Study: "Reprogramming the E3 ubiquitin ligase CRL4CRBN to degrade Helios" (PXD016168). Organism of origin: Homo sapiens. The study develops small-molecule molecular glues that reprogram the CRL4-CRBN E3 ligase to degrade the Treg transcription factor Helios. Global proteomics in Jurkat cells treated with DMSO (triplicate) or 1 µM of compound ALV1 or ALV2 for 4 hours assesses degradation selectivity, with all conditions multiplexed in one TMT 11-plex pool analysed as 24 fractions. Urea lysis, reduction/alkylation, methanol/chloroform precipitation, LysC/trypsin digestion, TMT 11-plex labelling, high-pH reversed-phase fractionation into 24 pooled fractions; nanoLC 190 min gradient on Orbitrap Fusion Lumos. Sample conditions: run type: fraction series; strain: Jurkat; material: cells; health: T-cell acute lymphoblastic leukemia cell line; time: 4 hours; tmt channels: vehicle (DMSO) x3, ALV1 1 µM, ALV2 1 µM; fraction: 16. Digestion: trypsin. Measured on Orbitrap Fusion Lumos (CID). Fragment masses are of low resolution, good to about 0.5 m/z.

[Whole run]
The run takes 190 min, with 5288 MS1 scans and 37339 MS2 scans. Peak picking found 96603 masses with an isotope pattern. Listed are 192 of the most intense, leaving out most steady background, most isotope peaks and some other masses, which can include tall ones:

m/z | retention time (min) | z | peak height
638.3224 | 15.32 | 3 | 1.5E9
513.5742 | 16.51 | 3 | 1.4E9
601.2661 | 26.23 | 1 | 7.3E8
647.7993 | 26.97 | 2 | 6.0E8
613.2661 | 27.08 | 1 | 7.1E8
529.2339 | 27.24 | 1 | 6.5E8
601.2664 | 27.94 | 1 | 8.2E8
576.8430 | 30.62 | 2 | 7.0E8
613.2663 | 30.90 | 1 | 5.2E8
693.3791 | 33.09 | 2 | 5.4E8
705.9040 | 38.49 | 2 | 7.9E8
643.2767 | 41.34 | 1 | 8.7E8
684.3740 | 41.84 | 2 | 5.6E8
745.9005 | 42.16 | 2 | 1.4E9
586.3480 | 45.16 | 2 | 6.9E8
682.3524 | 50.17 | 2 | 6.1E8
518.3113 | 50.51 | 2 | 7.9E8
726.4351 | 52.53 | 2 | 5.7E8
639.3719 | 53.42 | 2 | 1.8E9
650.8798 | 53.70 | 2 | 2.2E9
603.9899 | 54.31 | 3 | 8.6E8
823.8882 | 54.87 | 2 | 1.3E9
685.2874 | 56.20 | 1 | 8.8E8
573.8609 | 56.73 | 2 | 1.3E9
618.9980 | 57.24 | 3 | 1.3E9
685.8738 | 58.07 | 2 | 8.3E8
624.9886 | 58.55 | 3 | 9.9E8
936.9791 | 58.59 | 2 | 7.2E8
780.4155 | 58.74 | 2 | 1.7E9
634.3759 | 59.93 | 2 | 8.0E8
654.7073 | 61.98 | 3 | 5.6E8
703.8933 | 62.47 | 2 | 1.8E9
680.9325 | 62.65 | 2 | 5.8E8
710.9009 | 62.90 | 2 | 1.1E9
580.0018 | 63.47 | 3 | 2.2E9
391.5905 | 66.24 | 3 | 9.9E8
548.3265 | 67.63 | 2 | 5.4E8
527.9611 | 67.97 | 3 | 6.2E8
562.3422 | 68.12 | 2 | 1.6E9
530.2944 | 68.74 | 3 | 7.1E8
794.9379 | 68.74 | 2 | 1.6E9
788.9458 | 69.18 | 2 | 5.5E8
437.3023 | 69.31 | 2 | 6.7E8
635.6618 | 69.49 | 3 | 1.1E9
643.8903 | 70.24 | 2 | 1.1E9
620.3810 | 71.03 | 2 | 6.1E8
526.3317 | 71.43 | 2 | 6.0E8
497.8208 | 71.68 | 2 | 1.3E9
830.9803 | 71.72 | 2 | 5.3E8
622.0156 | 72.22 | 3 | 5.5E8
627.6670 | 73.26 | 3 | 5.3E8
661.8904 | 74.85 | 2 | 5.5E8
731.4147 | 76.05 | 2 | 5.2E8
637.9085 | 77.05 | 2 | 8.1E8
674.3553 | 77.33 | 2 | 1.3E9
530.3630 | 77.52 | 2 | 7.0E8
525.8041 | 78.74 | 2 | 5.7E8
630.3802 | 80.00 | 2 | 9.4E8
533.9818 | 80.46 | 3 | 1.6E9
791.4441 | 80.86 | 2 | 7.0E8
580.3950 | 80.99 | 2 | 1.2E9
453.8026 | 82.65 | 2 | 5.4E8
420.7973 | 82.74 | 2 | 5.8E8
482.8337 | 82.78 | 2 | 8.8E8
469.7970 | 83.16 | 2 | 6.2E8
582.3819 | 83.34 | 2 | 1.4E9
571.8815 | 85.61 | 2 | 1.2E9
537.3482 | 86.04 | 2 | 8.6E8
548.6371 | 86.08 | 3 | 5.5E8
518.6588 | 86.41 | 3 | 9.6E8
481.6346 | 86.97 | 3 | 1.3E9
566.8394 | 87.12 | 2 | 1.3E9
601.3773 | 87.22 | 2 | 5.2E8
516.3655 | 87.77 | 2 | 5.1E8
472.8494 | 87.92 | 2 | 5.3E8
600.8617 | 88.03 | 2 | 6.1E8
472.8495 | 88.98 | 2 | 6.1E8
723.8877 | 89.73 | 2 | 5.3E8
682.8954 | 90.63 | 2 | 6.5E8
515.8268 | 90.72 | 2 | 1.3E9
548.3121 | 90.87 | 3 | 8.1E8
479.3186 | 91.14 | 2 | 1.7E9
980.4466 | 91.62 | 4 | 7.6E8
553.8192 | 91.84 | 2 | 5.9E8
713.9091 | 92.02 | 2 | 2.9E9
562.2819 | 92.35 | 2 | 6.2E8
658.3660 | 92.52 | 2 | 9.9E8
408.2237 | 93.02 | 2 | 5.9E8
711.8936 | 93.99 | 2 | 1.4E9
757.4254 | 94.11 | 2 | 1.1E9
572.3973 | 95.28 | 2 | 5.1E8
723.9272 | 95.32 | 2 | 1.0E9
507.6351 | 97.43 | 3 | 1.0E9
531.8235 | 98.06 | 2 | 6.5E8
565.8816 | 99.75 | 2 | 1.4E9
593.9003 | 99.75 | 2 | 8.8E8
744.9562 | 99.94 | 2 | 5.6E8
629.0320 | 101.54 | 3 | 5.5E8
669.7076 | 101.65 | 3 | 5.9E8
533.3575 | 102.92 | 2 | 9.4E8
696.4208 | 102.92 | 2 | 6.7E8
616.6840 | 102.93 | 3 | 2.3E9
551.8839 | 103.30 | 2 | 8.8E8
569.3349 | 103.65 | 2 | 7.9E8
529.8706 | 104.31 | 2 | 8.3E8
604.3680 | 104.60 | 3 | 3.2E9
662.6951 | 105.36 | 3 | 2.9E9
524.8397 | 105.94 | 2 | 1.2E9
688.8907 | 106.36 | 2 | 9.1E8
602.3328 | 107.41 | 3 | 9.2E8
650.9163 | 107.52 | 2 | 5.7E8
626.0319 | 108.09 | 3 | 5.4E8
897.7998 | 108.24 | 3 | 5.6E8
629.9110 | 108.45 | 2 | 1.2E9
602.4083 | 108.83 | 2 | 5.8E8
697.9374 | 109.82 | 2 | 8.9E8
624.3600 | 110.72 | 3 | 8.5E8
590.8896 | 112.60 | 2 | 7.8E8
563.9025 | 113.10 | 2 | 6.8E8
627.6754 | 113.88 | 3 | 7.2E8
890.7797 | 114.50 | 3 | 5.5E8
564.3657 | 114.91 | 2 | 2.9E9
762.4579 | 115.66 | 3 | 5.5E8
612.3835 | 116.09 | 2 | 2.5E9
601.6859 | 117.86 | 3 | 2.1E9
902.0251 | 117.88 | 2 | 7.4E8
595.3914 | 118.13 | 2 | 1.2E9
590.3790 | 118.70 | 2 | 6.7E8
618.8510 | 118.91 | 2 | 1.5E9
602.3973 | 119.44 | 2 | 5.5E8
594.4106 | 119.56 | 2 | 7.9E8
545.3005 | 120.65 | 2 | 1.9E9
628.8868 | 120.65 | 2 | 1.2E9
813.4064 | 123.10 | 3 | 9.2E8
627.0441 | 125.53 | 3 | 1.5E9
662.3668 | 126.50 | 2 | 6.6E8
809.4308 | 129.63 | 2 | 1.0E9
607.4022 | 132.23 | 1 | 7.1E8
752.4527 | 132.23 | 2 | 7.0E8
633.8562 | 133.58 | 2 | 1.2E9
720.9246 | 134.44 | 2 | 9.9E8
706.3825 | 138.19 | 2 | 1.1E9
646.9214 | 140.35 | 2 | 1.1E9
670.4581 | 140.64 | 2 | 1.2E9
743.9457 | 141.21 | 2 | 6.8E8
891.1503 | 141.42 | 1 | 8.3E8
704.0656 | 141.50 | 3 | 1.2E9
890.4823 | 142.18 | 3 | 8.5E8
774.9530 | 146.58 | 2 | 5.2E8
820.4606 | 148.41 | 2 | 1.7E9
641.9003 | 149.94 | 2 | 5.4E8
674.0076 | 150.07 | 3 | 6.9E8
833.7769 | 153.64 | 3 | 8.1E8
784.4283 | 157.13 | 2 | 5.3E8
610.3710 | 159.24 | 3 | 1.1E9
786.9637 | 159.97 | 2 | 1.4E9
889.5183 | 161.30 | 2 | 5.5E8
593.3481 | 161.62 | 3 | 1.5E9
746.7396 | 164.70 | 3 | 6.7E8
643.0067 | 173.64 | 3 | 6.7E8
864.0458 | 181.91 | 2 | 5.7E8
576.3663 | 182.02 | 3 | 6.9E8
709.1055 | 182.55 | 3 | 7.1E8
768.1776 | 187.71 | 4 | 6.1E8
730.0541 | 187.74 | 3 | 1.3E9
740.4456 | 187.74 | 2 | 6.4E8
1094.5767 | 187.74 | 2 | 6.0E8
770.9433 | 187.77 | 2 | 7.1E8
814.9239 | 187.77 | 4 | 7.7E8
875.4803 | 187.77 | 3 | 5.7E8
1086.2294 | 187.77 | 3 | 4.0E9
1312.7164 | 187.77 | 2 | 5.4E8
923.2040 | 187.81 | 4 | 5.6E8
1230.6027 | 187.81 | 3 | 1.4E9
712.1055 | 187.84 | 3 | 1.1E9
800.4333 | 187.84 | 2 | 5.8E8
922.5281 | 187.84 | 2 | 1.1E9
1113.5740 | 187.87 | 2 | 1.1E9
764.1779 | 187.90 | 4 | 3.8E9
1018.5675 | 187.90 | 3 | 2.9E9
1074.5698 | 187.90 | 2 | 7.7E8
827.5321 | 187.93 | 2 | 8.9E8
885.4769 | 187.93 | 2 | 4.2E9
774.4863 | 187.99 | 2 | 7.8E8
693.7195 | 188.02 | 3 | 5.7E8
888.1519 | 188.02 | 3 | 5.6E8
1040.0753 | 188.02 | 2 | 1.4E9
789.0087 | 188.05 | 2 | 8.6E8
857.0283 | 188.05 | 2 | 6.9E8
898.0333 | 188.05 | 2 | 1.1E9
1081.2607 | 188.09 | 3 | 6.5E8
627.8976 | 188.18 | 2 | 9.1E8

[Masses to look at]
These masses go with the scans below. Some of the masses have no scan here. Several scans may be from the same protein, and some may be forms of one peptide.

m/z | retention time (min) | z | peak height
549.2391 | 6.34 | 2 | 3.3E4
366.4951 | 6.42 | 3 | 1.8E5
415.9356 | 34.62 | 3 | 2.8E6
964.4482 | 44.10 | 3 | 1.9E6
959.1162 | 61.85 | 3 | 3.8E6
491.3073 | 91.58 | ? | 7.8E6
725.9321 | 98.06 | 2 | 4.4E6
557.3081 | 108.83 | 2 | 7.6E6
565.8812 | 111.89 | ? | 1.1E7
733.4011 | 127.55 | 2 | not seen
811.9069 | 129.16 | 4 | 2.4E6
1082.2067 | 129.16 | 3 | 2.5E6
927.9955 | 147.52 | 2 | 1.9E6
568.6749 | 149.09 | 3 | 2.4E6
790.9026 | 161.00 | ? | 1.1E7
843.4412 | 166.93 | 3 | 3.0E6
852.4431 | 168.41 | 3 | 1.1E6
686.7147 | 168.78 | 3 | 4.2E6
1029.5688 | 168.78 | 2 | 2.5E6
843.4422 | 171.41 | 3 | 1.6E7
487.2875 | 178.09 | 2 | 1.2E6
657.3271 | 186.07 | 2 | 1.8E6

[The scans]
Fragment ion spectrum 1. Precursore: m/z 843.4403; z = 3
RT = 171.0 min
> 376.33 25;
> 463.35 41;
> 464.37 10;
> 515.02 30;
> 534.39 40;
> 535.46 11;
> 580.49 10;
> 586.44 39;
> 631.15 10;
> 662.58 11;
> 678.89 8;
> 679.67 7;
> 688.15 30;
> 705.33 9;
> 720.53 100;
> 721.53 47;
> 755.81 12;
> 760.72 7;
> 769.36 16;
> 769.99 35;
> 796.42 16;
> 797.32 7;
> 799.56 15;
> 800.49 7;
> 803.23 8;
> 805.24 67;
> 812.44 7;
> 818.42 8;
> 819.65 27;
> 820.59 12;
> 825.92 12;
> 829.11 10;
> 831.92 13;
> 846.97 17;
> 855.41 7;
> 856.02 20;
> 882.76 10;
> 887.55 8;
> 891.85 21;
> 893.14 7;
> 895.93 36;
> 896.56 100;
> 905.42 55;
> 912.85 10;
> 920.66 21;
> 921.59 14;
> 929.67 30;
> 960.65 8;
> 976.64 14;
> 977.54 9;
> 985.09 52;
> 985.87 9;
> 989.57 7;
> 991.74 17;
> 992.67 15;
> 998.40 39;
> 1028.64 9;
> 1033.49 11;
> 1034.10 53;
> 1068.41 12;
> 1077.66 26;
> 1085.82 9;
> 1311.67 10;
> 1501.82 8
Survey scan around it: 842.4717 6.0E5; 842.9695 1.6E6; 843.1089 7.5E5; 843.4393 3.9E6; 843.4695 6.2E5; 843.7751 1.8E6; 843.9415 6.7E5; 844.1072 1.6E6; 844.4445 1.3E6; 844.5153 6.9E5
Peak identities: 720.53 y4, 805.24 b12^2, 905.42 b14^2, 721.53 y4 13C, 463.35 y2, 534.39 y3, 998.40 b15^2, 515.02 b7^2, 688.15 b10^2, 819.65 y5, 376.33 y1, 920.66 y6, 991.74 y7, 769.36 b11^2, 799.56 b5, 921.59 y6 13C, 820.59 y5 13C, 662.58 b4, 1033.49 b16^2, 535.46 y3 13C, 580.49 b8^2, 464.37 y2 13C, 631.15 b9^2, 1028.64 b7, 678.89 b10-H2O^2, 960.65 y15-H2O^2, 855.41 b13^2, 800.49 b5 13C, 760.72 b11-H2O^2
Candidate: [+229.1629]-LFTAHNN[+0.9840]MTNYATVWASK[+229.1629]
Certainty: 0.55
Other contenders: [+229.1629]-LFTAHN[+0.9840]NMTNYATVWASK[+229.1629] (0.40)
Positional isomers that this scan does not fully resolve.
Protein: ATP-dependent RNA helicase A (DHX9, Q08211)

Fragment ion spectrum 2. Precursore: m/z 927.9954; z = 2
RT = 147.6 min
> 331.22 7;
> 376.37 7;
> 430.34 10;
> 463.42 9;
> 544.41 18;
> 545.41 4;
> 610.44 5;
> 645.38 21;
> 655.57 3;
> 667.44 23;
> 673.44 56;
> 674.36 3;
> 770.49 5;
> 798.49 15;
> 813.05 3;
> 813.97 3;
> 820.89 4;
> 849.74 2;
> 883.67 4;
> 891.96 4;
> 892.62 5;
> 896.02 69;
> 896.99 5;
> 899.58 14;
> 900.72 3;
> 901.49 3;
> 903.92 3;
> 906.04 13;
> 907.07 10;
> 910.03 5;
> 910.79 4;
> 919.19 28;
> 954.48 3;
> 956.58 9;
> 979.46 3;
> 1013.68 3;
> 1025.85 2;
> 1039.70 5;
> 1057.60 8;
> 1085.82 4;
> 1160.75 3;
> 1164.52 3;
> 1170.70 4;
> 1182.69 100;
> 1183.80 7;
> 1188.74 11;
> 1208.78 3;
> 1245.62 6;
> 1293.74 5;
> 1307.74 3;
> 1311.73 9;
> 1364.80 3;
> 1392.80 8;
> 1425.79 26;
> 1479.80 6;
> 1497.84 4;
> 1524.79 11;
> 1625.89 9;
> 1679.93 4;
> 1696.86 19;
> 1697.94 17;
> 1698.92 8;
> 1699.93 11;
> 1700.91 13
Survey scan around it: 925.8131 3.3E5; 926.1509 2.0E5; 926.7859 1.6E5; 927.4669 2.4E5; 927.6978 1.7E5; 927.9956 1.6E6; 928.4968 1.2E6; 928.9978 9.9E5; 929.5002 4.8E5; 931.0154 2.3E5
Peak identities: 1182.69 y8, 673.44 b4, 919.19 precursor-H2O^2, 1425.79 y10, 667.44 y4, 645.38 a4, 544.41 b3, 798.49 y5, 899.58 y6, 1188.74 b8, 1524.79 y11, 430.34 b2, 463.42 y2, 1311.73 y9, 956.58 b6, 1392.80 b10, 1057.60 b7, 331.22 b1, 376.37 y1, 1183.80 y8 13C, 1245.62 b9, 1479.80 b11, 610.44 y3, 770.49 b5, 1039.70 b7-H2O, 1293.74 y9-H2O, 1170.70 b8-H2O, 545.41 b3 13C, 900.72 y6 13C, 655.57 b4-H2O, 1364.80 a10, 674.36 b4 13C, 1160.75 a8
Candidate: [+229.1629]-TVNEPWTMGFSK[+229.1629]
Certainty: 0.99
Protein: Cap-specific mRNA (nucleoside-2'-O-)-methyltransferase 1 (CMTR1, Q8N1G2)

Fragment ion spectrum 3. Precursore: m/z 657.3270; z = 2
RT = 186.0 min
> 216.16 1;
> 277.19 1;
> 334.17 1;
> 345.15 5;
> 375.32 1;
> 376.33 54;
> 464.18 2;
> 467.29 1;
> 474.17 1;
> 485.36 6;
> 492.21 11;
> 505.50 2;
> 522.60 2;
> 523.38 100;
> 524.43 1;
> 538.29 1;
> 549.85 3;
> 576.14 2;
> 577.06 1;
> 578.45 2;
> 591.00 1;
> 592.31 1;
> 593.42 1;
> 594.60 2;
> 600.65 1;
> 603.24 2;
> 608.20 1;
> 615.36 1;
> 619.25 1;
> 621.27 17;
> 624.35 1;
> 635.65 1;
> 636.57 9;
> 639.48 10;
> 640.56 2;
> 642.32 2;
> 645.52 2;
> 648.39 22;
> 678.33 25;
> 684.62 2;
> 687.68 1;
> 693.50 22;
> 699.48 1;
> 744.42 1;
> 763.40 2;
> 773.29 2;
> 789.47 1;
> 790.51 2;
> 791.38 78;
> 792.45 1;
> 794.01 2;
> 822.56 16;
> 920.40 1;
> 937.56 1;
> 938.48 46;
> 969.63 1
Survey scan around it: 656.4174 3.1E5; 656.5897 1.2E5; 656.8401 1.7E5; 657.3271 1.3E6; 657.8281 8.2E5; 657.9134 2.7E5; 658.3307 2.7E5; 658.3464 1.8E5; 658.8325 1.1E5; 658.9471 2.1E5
Peak identities: 523.38 y2, 791.38 b7, 376.33 y1, 938.48 b8, 678.33 b6, 648.39 precursor-H2O^2, 822.56 y5, 492.21 b4, 636.57 y3, 485.36 y6^2, 345.15 b3, 763.40 a7, 792.45 b7 13C, 524.43 y2 13C
Candidate: [+42.0106]-MNGM[+15.9949]SVLM[+15.9949]K[+229.1629]
Certainty: 0.95
Protein: Isoform 3 of Xyloside xylosyltransferase 1 (XXYLT1, Q8NBI6-3)

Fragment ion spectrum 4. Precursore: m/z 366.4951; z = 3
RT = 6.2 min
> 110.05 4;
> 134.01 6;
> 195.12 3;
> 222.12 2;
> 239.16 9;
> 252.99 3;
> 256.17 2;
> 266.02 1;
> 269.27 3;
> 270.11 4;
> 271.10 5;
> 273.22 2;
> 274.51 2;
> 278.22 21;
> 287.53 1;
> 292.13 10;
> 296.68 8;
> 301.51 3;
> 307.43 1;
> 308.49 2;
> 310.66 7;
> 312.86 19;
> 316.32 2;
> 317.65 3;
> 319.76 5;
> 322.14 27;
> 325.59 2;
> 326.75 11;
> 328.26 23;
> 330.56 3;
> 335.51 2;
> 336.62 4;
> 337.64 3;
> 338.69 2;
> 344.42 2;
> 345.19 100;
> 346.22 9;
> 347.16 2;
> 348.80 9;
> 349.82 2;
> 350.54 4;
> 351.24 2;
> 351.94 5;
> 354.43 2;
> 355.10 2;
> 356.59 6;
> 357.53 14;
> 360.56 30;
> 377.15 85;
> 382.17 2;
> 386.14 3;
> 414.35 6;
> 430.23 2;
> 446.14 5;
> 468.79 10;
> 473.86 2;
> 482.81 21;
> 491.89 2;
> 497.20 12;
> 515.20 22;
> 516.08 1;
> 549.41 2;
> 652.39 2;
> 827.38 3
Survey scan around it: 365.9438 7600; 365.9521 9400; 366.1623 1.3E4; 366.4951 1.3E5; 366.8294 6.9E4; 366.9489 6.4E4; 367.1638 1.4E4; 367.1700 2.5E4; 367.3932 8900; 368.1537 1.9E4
Peak identities: 345.19 b1, 377.15 y6^2, 360.56 precursor-H2O^3, 322.14 b6^3, 515.20 y4, 482.81 b6^2, 497.20 y4-H2O, 326.75 y5^2, 292.13 b3^2, 414.35 b5^2, 134.01 y1, 356.59 b4^2, 446.14 b2, 271.10 y2, 110.05 H immonium, 386.14 y3, 252.99 y2-H2O, 827.38 b5, 516.08 y4 13C
Candidate: [+229.1629]-DTHEDHD
Certainty: 0.99
Protein: Ran-specific GTPase-activating protein (RANBP1, P43487)

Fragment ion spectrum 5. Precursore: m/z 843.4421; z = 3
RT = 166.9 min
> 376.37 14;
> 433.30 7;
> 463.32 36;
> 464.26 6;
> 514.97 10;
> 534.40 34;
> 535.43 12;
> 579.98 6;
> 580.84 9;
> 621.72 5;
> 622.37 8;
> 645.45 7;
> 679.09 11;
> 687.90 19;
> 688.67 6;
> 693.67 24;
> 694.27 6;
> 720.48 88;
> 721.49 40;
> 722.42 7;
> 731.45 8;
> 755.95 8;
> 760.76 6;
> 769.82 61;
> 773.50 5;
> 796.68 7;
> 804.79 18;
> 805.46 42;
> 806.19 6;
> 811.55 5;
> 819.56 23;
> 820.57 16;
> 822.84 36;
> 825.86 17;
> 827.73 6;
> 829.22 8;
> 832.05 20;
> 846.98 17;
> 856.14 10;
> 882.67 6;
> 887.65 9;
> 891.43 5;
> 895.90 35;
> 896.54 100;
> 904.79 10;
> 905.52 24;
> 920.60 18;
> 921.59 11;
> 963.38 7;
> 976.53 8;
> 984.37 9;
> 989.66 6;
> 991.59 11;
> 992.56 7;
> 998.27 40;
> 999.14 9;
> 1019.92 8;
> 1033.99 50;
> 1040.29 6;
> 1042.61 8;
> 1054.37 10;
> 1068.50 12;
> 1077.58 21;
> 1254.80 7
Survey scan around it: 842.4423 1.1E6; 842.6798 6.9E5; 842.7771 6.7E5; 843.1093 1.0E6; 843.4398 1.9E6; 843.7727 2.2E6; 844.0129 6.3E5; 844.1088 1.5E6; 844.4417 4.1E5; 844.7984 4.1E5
Peak identities: 720.48 y4, 769.82 b11^2, 1033.99 b16^2, 721.49 y4 13C, 998.27 b15^2, 463.32 y2, 895.90 b14-H2O^2, 534.40 y3, 819.56 y5, 687.90 b10^2, 920.60 y6, 804.79 b12^2, 820.57 y5 13C, 376.37 y1, 535.43 y3 13C, 921.59 y6 13C, 679.09 b10-H2O^2, 991.59 y7, 514.97 b7^2, 1019.92 y16^2, 992.56 y7 13C, 464.26 y2 13C
Candidate: [+229.1629]-LFTAHNN[+0.9840]MTNYATVWASK[+229.1629]
Certainty: 0.40
Other contenders: [+229.1629]-LFTAHN[+0.9840]NMTNYATVWASK[+229.1629] (0.40); [+229.1629]-LFTAHNNMTN[+0.9840]YATVWASK[+229.1629] (0.15)
Positional isomers that this scan does not fully resolve.
Protein: ATP-dependent RNA helicase A (DHX9, Q08211)

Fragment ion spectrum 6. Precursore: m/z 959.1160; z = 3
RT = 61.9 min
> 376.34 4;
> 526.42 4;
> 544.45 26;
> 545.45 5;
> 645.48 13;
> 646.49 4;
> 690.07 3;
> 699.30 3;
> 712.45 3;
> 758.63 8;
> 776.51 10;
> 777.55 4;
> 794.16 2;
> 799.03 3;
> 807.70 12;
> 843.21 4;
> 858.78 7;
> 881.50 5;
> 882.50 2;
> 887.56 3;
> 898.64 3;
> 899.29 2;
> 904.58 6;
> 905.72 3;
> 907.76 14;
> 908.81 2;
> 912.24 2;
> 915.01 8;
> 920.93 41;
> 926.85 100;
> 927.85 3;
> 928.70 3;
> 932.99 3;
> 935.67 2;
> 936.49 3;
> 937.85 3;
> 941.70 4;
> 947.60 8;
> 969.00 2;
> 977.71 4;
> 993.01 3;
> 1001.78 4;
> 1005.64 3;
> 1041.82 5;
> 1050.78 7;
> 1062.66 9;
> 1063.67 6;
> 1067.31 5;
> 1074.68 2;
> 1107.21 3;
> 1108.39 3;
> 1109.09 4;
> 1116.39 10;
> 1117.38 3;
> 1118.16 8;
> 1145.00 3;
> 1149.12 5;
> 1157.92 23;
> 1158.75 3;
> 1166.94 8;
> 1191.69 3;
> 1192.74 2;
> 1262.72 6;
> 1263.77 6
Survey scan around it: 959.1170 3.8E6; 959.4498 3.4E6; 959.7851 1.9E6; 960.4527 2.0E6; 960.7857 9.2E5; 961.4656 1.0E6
Peak identities: 926.85 precursor-H3PO4^3, 544.45 y3, 1157.92 b19-H2O^2 or b19-NH3^2, 907.76 b14^2, 645.48 y4, 807.70 b12^2, 1116.39 b18^2, 776.51 y5, 1062.66 y8, 758.63 b12-H3PO4^2, 1262.72 y10, 1063.67 y8 13C, 1263.77 y10 13C, 904.58 y6, 545.45 y3 13C, 1067.31 b18-H3PO4^2, 881.50 b5, 646.49 y4 13C, 1001.78 b17-H3PO4^2, 376.34 y1, 777.55 y5 13C, 1191.69 y9, 905.72 y6 13C, 1005.64 y7, 712.45 b4-H3PO4, 882.50 b5 13C, 1192.74 y9 13C, 794.16 b13-H3PO4^2
Candidate: [+229.1629]-RAS[+79.9663]WASENGETDAEGTQMTPAK[+229.1629]
Certainty: 0.85
Other contenders: [+229.1629]-RASWAS[+79.9663]ENGETDAEGTQMTPAK[+229.1629] (0.10)
Positional isomers that this scan does not fully resolve.
Protein: General transcription factor 3C polypeptide 1 (GTF3C1, Q12789)

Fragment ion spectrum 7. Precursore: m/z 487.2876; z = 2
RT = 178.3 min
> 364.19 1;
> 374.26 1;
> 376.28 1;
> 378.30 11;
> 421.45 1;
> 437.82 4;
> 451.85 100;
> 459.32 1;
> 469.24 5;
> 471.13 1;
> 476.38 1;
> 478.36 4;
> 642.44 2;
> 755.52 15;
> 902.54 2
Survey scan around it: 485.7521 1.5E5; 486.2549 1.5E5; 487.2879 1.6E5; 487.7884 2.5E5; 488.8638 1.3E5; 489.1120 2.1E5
Peak identities: none
Candidate: no reliable match

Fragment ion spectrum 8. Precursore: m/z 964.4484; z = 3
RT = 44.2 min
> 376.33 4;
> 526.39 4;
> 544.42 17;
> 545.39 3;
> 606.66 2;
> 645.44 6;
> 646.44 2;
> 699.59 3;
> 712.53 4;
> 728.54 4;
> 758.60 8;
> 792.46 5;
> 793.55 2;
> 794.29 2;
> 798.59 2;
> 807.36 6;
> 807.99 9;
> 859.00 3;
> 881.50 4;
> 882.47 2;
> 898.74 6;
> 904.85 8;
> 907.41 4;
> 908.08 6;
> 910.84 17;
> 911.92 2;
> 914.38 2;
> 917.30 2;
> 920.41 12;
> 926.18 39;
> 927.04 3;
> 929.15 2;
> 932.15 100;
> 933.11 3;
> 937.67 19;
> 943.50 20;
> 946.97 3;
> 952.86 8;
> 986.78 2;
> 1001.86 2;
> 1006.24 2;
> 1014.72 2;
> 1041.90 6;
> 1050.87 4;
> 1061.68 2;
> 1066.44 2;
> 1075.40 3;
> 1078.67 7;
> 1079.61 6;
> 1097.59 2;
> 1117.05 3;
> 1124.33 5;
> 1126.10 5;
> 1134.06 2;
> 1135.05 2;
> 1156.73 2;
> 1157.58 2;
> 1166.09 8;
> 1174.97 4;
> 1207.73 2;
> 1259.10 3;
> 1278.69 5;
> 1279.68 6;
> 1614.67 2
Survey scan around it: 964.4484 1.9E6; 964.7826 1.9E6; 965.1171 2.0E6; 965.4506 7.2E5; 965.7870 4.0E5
Compared with scan 6, this peptide measures about 16.00 Da heavier. Recurring here: scan 6's b5, b12^2, b14^2, y1, y3 and y4. Shifted by that mass: scan 6's y5 to 792.46, y6 to 920.41, y8 to 1078.67, y9 to 1207.73, y10 to 1278.69.
Peak identities: 932.15 precursor-H3PO4^3, 937.67 b16-H3PO4^2, 544.42 y3, 920.41 y6, 758.60 b12-H3PO4^2, 1078.67 y8, 807.36 b12^2, 645.44 y4, 1278.69 y10, 792.46 y5, 376.33 y1, 881.50 b5, 907.41 b14^2, 712.53 b4-H3PO4, 545.39 y3 13C, 1207.73 y9, 1006.24 y17^2, 882.47 b5 13C, 1097.59 b7, 646.44 y4 13C, 793.55 y5 13C
Candidate: [+229.1629]-RAS[+79.9663]WASENGETDAEGTQM[+15.9949]TPAK[+229.1629]
Certainty: 0.85
Other contenders: [+229.1629]-RASWAS[+79.9663]ENGETDAEGTQM[+15.9949]TPAK[+229.1629] (0.10)
Positional isomers that this scan does not fully resolve.
Protein: General transcription factor 3C polypeptide 1 (GTF3C1, Q12789)

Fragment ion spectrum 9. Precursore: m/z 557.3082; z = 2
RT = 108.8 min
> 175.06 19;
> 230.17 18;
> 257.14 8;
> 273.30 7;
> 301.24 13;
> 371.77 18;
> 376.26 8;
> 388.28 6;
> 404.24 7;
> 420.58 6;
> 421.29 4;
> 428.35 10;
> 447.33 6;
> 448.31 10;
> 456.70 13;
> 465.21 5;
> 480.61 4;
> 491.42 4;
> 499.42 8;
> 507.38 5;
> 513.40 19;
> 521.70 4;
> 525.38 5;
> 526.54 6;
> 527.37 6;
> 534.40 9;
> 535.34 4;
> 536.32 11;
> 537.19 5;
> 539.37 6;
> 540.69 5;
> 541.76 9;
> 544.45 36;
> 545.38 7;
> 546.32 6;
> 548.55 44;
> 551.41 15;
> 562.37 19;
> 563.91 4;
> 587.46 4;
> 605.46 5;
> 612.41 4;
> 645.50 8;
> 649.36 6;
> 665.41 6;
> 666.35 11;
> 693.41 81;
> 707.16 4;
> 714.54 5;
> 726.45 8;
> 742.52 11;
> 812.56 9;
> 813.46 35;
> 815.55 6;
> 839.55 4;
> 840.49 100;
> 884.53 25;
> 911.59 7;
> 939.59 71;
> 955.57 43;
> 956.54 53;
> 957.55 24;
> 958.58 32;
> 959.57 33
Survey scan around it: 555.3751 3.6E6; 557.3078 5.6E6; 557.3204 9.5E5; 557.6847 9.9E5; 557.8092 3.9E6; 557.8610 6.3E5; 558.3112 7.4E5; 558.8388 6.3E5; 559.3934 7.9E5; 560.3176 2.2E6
Peak identities: 840.49 b5, 693.41 b4, 939.59 b6, 548.55 precursor-H2O^2, 544.45 b3-H2O, 813.46 y6, 562.37 b3, 175.06 y1, 301.24 b1, 666.35 y5, 448.31 b2, 534.40 a3, 257.14 y2-NH3, 911.59 a6, 404.24 y3-NH3, 273.30 a1, 649.36 y5-NH3, 665.41 a4, 421.29 y3
Candidate: [+229.1629]-AFNMFVR
Certainty: 0.99
Protein: Nucleolar protein 4-like (NOL4L, Q96MY1) (or a close relative)

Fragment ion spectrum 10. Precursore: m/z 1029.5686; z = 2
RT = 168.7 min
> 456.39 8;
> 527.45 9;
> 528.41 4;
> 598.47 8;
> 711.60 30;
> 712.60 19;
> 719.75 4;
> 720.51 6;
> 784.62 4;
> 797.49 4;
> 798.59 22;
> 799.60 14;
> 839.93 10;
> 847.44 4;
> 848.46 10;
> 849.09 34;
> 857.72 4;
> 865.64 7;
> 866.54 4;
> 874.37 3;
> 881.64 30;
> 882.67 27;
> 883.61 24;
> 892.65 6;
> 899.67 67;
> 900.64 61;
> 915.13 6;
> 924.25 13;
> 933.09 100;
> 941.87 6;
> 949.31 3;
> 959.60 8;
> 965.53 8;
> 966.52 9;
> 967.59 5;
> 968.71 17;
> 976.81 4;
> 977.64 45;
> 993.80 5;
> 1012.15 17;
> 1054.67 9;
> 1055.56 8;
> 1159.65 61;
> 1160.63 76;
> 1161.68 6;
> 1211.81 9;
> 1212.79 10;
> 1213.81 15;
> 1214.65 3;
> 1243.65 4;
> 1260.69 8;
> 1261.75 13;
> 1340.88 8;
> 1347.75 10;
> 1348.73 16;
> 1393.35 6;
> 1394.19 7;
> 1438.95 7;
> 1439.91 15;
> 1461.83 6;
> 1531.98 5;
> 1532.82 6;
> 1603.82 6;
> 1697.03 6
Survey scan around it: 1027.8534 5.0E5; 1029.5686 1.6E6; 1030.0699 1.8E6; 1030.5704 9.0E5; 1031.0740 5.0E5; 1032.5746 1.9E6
Peak identities: 899.67 b7, 1159.65 y11, 711.60 b5, 881.64 b7-H2O, 798.59 b6, 968.71 a8, 799.60 b6 13C, 1347.75 y13, 527.45 b3, 1211.81 b10, 598.47 b4, 1260.69 y12, 456.39 b2, 1438.95 b12, 1532.82 y15 13C, 1531.98 y15, 847.44 y8, 1243.65 y12-NH3, 528.41 b3 13C
Candidate: [+229.1629]-LIAALSTPSQQVQESVAS
Certainty: 0.99
Protein: Stalled ribosome sensor GCN1 (GCN1, Q92616)

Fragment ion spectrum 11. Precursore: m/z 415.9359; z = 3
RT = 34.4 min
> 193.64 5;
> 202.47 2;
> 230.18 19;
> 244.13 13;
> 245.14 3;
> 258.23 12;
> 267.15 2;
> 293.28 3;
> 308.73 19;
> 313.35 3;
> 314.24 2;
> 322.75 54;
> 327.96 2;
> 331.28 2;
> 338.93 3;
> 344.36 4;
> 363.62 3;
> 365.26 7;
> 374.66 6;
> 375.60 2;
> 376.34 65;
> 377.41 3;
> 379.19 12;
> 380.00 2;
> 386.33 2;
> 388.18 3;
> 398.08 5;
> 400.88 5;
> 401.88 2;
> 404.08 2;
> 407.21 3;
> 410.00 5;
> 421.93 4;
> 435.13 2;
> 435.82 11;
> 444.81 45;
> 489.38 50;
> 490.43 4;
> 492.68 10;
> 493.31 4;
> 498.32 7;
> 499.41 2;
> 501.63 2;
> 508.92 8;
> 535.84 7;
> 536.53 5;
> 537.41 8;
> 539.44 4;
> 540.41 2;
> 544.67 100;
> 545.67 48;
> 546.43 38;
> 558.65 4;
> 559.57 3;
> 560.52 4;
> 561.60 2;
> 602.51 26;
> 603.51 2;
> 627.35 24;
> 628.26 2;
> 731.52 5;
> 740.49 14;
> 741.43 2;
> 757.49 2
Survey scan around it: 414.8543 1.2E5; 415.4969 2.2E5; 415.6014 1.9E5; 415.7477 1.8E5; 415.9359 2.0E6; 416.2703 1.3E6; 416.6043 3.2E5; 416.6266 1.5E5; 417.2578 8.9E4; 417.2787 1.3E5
Peak identities: 376.34 y1, 322.75 b4^2, 489.38 y2, 602.51 y3, 627.35 b4-NH3, 740.49 b5-NH3, 379.19 b5^2, 435.82 b6^2, 344.36 b1, 490.43 y2 13C, 377.41 y1 13C, 741.43 b5-NH3 13C, 628.26 b4-NH3 13C, 757.49 b5, 603.51 y3 13C
Candidate: [+229.1629]-NTQAILK[+229.1629]
Certainty: 0.50
Protein: Myosin-1 (MYH1, P12882), if the peptide is right

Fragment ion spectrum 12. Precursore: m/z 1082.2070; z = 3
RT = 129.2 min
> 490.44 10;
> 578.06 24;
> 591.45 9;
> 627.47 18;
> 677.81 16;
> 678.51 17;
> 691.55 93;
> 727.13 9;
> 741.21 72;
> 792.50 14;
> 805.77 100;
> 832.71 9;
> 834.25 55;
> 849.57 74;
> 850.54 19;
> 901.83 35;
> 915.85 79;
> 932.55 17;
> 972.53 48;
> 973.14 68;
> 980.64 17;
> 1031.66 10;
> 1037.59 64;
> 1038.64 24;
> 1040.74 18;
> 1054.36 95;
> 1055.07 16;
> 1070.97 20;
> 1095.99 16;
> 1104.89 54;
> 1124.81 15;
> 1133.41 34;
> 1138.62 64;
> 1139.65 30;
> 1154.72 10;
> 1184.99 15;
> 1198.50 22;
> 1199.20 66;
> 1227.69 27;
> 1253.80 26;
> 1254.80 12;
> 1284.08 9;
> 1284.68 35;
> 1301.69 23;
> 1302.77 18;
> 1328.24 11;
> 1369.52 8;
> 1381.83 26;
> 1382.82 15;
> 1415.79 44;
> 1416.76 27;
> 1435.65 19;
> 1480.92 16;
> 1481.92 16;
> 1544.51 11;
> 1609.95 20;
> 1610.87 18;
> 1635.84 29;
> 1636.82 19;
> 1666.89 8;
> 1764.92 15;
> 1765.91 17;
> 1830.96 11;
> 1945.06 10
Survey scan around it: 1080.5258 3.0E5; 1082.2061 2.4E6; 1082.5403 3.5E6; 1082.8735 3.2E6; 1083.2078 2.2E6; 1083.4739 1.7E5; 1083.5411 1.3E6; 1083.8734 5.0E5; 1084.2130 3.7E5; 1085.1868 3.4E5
Peak identities: 805.77 b9^2, 1054.36 b13^2, 691.55 b7^2, 915.85 b11^2, 849.57 y6, 741.21 b8^2, 1138.62 y9, 1037.59 y8, 834.25 b10^2, 1104.89 b14^2, 972.53 b12^2, 1415.79 y11, 1133.41 b15^2, 1139.65 y9 13C, 1635.84 y13, 1416.76 y11 13C, 1253.80 b6, 1381.83 b7, 1038.64 y8 13C, 578.06 b5^2, 1301.69 y10, 1198.50 b16^2, 1609.95 b9, 1636.82 y13 13C, 1435.65 b21^2, 850.54 y6 13C, 627.47 b6^2, 1610.87 b9 13C, 1302.77 y10 13C, 932.55 y15^2, 678.51 y4, 980.64 y7, 1765.91 y14 13C, 1481.92 b8 13C, 1480.92 b8, 1764.92 y14, 1382.82 b7 13C, 792.50 y5, 1254.80 b6 13C, 490.44 y2, 1154.72 b5, 591.45 y3, 1284.08 b18^2, 1666.89 b10
Candidate: [+229.1629]-K[+229.1629]FMC[+57.0215]EVQVEGYNYTGMGNSTNK[+229.1629]
Certainty: 0.99
Protein: ATP-dependent RNA helicase A (DHX9, Q08211)

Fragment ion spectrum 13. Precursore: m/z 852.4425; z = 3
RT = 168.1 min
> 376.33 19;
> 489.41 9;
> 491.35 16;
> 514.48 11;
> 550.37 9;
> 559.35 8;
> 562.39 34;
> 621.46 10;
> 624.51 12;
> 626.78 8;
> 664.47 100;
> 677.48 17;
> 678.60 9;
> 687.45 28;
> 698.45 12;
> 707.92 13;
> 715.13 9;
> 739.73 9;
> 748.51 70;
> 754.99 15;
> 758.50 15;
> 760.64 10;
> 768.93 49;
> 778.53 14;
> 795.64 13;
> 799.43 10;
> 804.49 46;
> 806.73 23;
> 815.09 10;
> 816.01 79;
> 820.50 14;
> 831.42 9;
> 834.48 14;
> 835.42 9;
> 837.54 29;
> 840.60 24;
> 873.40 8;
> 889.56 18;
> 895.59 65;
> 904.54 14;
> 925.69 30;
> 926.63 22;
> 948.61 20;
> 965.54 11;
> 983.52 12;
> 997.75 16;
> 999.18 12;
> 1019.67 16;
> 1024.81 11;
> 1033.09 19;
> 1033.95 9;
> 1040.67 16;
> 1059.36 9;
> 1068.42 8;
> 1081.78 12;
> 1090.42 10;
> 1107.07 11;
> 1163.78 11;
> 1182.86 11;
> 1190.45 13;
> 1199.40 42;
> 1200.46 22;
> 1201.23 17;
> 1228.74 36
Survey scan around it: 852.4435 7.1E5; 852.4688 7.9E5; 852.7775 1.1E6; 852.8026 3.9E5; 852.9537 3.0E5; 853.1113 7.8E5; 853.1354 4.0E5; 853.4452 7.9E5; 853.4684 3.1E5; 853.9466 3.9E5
Peak identities: 748.51 y4, 895.59 b6-H2O or b14-H2O^2, 768.93 b11^2, 804.49 b12^2, 562.39 y3, 687.45 b10^2, 948.61 y6, 376.33 y1, 1033.09 b16^2, 997.75 b15^2, 1019.67 y7, 491.35 y2, 904.54 b14^2, 795.64 b12-H2O^2, 1107.07 y17^2, 514.48 b7^2, 621.46 b9-H2O^2, 799.43 b5
Candidate: [+229.1629]-LFTAHNNMTNYATVWAS[+27.9949]K[+229.1629]
Certainty: 0.90
Protein: ATP-dependent RNA helicase A (DHX9, Q08211)

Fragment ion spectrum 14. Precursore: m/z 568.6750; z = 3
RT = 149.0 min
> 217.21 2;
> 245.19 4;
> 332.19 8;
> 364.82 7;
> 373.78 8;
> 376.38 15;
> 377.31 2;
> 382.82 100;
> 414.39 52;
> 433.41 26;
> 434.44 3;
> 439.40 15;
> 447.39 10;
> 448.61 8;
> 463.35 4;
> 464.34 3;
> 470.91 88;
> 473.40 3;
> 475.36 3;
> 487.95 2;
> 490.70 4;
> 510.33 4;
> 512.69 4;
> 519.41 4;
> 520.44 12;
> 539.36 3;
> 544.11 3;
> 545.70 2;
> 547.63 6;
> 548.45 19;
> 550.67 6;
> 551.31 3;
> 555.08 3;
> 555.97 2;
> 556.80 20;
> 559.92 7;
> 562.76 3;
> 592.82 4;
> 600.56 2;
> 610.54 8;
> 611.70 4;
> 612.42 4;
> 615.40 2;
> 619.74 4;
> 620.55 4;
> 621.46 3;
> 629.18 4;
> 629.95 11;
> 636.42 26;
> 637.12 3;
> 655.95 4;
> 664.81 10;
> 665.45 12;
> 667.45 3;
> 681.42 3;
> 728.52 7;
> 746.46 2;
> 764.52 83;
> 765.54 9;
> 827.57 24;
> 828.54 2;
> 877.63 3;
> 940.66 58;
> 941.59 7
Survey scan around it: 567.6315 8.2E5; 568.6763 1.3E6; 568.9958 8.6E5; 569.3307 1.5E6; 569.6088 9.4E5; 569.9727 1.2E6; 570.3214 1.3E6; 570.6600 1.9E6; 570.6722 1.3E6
Peak identities: 382.82 y5^2, 470.91 b7^2, 764.52 y5, 940.66 b7, 414.39 b6^2, 636.42 b10^2, 433.41 y2, 827.57 b6, 376.38 y1, 439.40 y6^2, 520.44 y3, 664.81 b11^2, 765.54 y5 13C, 941.59 b7 13C, 728.52 b5, 519.41 b8^2, 667.45 y4, 877.63 y6, 434.44 y2 13C, 828.54 b6 13C, 377.31 y1 13C, 615.40 b4
Candidate: [+229.1629]-GEAQLVIPFSGK[+229.1629]
Certainty: 0.99
Protein: DNA-dependent metalloprotease SPRTN (SPRTN, Q9H040)

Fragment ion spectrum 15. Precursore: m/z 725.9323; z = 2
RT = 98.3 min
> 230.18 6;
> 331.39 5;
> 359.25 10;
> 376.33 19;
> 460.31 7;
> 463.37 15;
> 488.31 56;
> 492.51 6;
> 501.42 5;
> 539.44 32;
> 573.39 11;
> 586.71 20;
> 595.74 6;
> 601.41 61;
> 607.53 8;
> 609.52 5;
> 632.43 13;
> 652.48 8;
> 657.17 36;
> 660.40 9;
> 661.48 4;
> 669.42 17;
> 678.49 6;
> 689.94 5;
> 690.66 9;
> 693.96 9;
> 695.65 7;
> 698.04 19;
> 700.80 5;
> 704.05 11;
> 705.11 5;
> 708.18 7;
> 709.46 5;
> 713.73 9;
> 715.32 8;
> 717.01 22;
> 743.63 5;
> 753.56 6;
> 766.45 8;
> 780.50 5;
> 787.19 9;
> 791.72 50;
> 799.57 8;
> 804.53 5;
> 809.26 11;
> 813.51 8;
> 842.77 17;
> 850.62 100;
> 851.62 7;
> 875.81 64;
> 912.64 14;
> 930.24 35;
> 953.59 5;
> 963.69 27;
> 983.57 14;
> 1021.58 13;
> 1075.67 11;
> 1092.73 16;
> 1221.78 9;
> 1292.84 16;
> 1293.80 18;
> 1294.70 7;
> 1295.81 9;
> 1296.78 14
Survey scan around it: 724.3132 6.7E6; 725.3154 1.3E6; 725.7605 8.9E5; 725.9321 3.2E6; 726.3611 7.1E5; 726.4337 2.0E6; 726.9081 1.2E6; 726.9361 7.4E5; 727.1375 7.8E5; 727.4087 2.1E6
Peak identities: 850.62 y5, 601.41 b3, 488.31 b2, 539.44 y2, 963.69 y6, 717.01 precursor-H2O^2, 376.33 y1, 1092.73 y7, 912.64 b6, 1075.67 b7, 573.39 a3, 359.25 b1, 799.57 b5, 652.48 y3, 460.31 a2, 851.62 y5 13C, 753.56 y4, 331.39 a1
Candidate: [+229.1629]-EELPTIYK[+229.1629]
Certainty: 0.99
Protein: Zinc finger protein 276 (ZNF276, Q8N554)

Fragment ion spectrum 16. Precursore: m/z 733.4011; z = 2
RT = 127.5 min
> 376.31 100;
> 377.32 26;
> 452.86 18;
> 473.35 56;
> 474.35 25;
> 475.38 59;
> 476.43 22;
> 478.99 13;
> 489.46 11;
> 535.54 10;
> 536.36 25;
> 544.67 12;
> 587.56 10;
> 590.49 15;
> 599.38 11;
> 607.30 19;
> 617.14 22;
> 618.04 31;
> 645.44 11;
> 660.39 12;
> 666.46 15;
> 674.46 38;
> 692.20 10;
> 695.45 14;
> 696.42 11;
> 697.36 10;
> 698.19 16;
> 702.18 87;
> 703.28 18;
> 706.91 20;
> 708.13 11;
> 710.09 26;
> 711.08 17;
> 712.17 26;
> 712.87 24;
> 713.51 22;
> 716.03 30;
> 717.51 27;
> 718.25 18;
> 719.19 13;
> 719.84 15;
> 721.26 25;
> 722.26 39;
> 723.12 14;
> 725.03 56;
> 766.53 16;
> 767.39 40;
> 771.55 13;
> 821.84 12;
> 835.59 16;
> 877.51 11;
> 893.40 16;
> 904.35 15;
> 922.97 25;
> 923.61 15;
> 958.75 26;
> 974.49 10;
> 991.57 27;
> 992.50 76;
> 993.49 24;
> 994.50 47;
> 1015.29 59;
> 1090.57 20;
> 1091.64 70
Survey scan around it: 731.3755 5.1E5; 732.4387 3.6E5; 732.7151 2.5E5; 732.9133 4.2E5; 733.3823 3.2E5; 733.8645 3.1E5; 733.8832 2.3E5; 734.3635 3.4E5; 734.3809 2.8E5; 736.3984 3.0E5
Peak identities: 376.31 y1, 992.50 y7, 473.35 y2, 674.46 b4, 377.32 y1 13C, 1090.57 b8, 645.44 y4
Candidate: [+229.1629]-EDSIFGDPK[+229.1629]
Certainty: 0.55
Protein: Melanoma-associated antigen 6 (MAGEA6, P43360), if the peptide is right

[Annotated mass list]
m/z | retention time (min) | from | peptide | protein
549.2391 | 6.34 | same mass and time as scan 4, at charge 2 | [+229.1629]-DTHEDHD | RANBP1
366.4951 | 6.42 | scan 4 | [+229.1629]-DTHEDHD | RANBP1
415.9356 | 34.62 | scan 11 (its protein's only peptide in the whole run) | [+229.1629]-NTQAILK[+229.1629] (uncertain) | MYH1, if the peptide is right (rests on one peptide)
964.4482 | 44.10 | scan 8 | [+229.1629]-RAS[+79.9663]WASENGETDAEGTQM[+15.9949]TPAK[+229.1629] (site uncertain) | GTF3C1
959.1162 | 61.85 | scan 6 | [+229.1629]-RAS[+79.9663]WASENGETDAEGTQMTPAK[+229.1629] (site uncertain) | GTF3C1
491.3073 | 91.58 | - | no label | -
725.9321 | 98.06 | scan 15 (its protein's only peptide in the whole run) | [+229.1629]-EELPTIYK[+229.1629] | ZNF276 (rests on one peptide)
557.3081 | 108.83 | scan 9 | [+229.1629]-AFNMFVR | NOL4L (or a close relative)
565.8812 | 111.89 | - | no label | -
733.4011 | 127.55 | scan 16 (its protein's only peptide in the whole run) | [+229.1629]-EDSIFGDPK[+229.1629] (uncertain) | MAGEA6, if the peptide is right (rests on one peptide)
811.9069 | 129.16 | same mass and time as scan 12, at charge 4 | [+229.1629]-K[+229.1629]FMC[+57.0215]EVQVEGYNYTGMGNSTNK[+229.1629] | DHX9
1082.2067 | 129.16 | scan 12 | [+229.1629]-K[+229.1629]FMC[+57.0215]EVQVEGYNYTGMGNSTNK[+229.1629] | DHX9
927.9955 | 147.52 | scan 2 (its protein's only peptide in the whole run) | [+229.1629]-TVNEPWTMGFSK[+229.1629] | CMTR1 (rests on one peptide)
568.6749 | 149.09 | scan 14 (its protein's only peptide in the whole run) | [+229.1629]-GEAQLVIPFSGK[+229.1629] | SPRTN (rests on one peptide)
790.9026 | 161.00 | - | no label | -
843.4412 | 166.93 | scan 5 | [+229.1629]-LFTAHNN[+0.9840]MTNYATVWASK[+229.1629] (site uncertain) | DHX9
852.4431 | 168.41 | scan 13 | [+229.1629]-LFTAHNNMTNYATVWAS[+27.9949]K[+229.1629] | DHX9
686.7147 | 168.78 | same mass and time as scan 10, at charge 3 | [+229.1629]-LIAALSTPSQQVQESVAS | GCN1
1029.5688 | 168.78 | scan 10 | [+229.1629]-LIAALSTPSQQVQESVAS | GCN1
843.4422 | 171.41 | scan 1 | [+229.1629]-LFTAHNN[+0.9840]MTNYATVWASK[+229.1629] (site uncertain) | DHX9
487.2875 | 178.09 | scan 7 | no label | -
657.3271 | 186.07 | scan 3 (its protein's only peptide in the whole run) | [+42.0106]-MNGM[+15.9949]SVLM[+15.9949]K[+229.1629] | XXYLT1 (rests on one peptide)

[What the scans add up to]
- Scans 1, 5, 12 and 13: 2 peptides of ATP-dependent RNA helicase A (DHX9, Q08211). These scans cover residues 33-54 and 738-755 of its 1270 residues.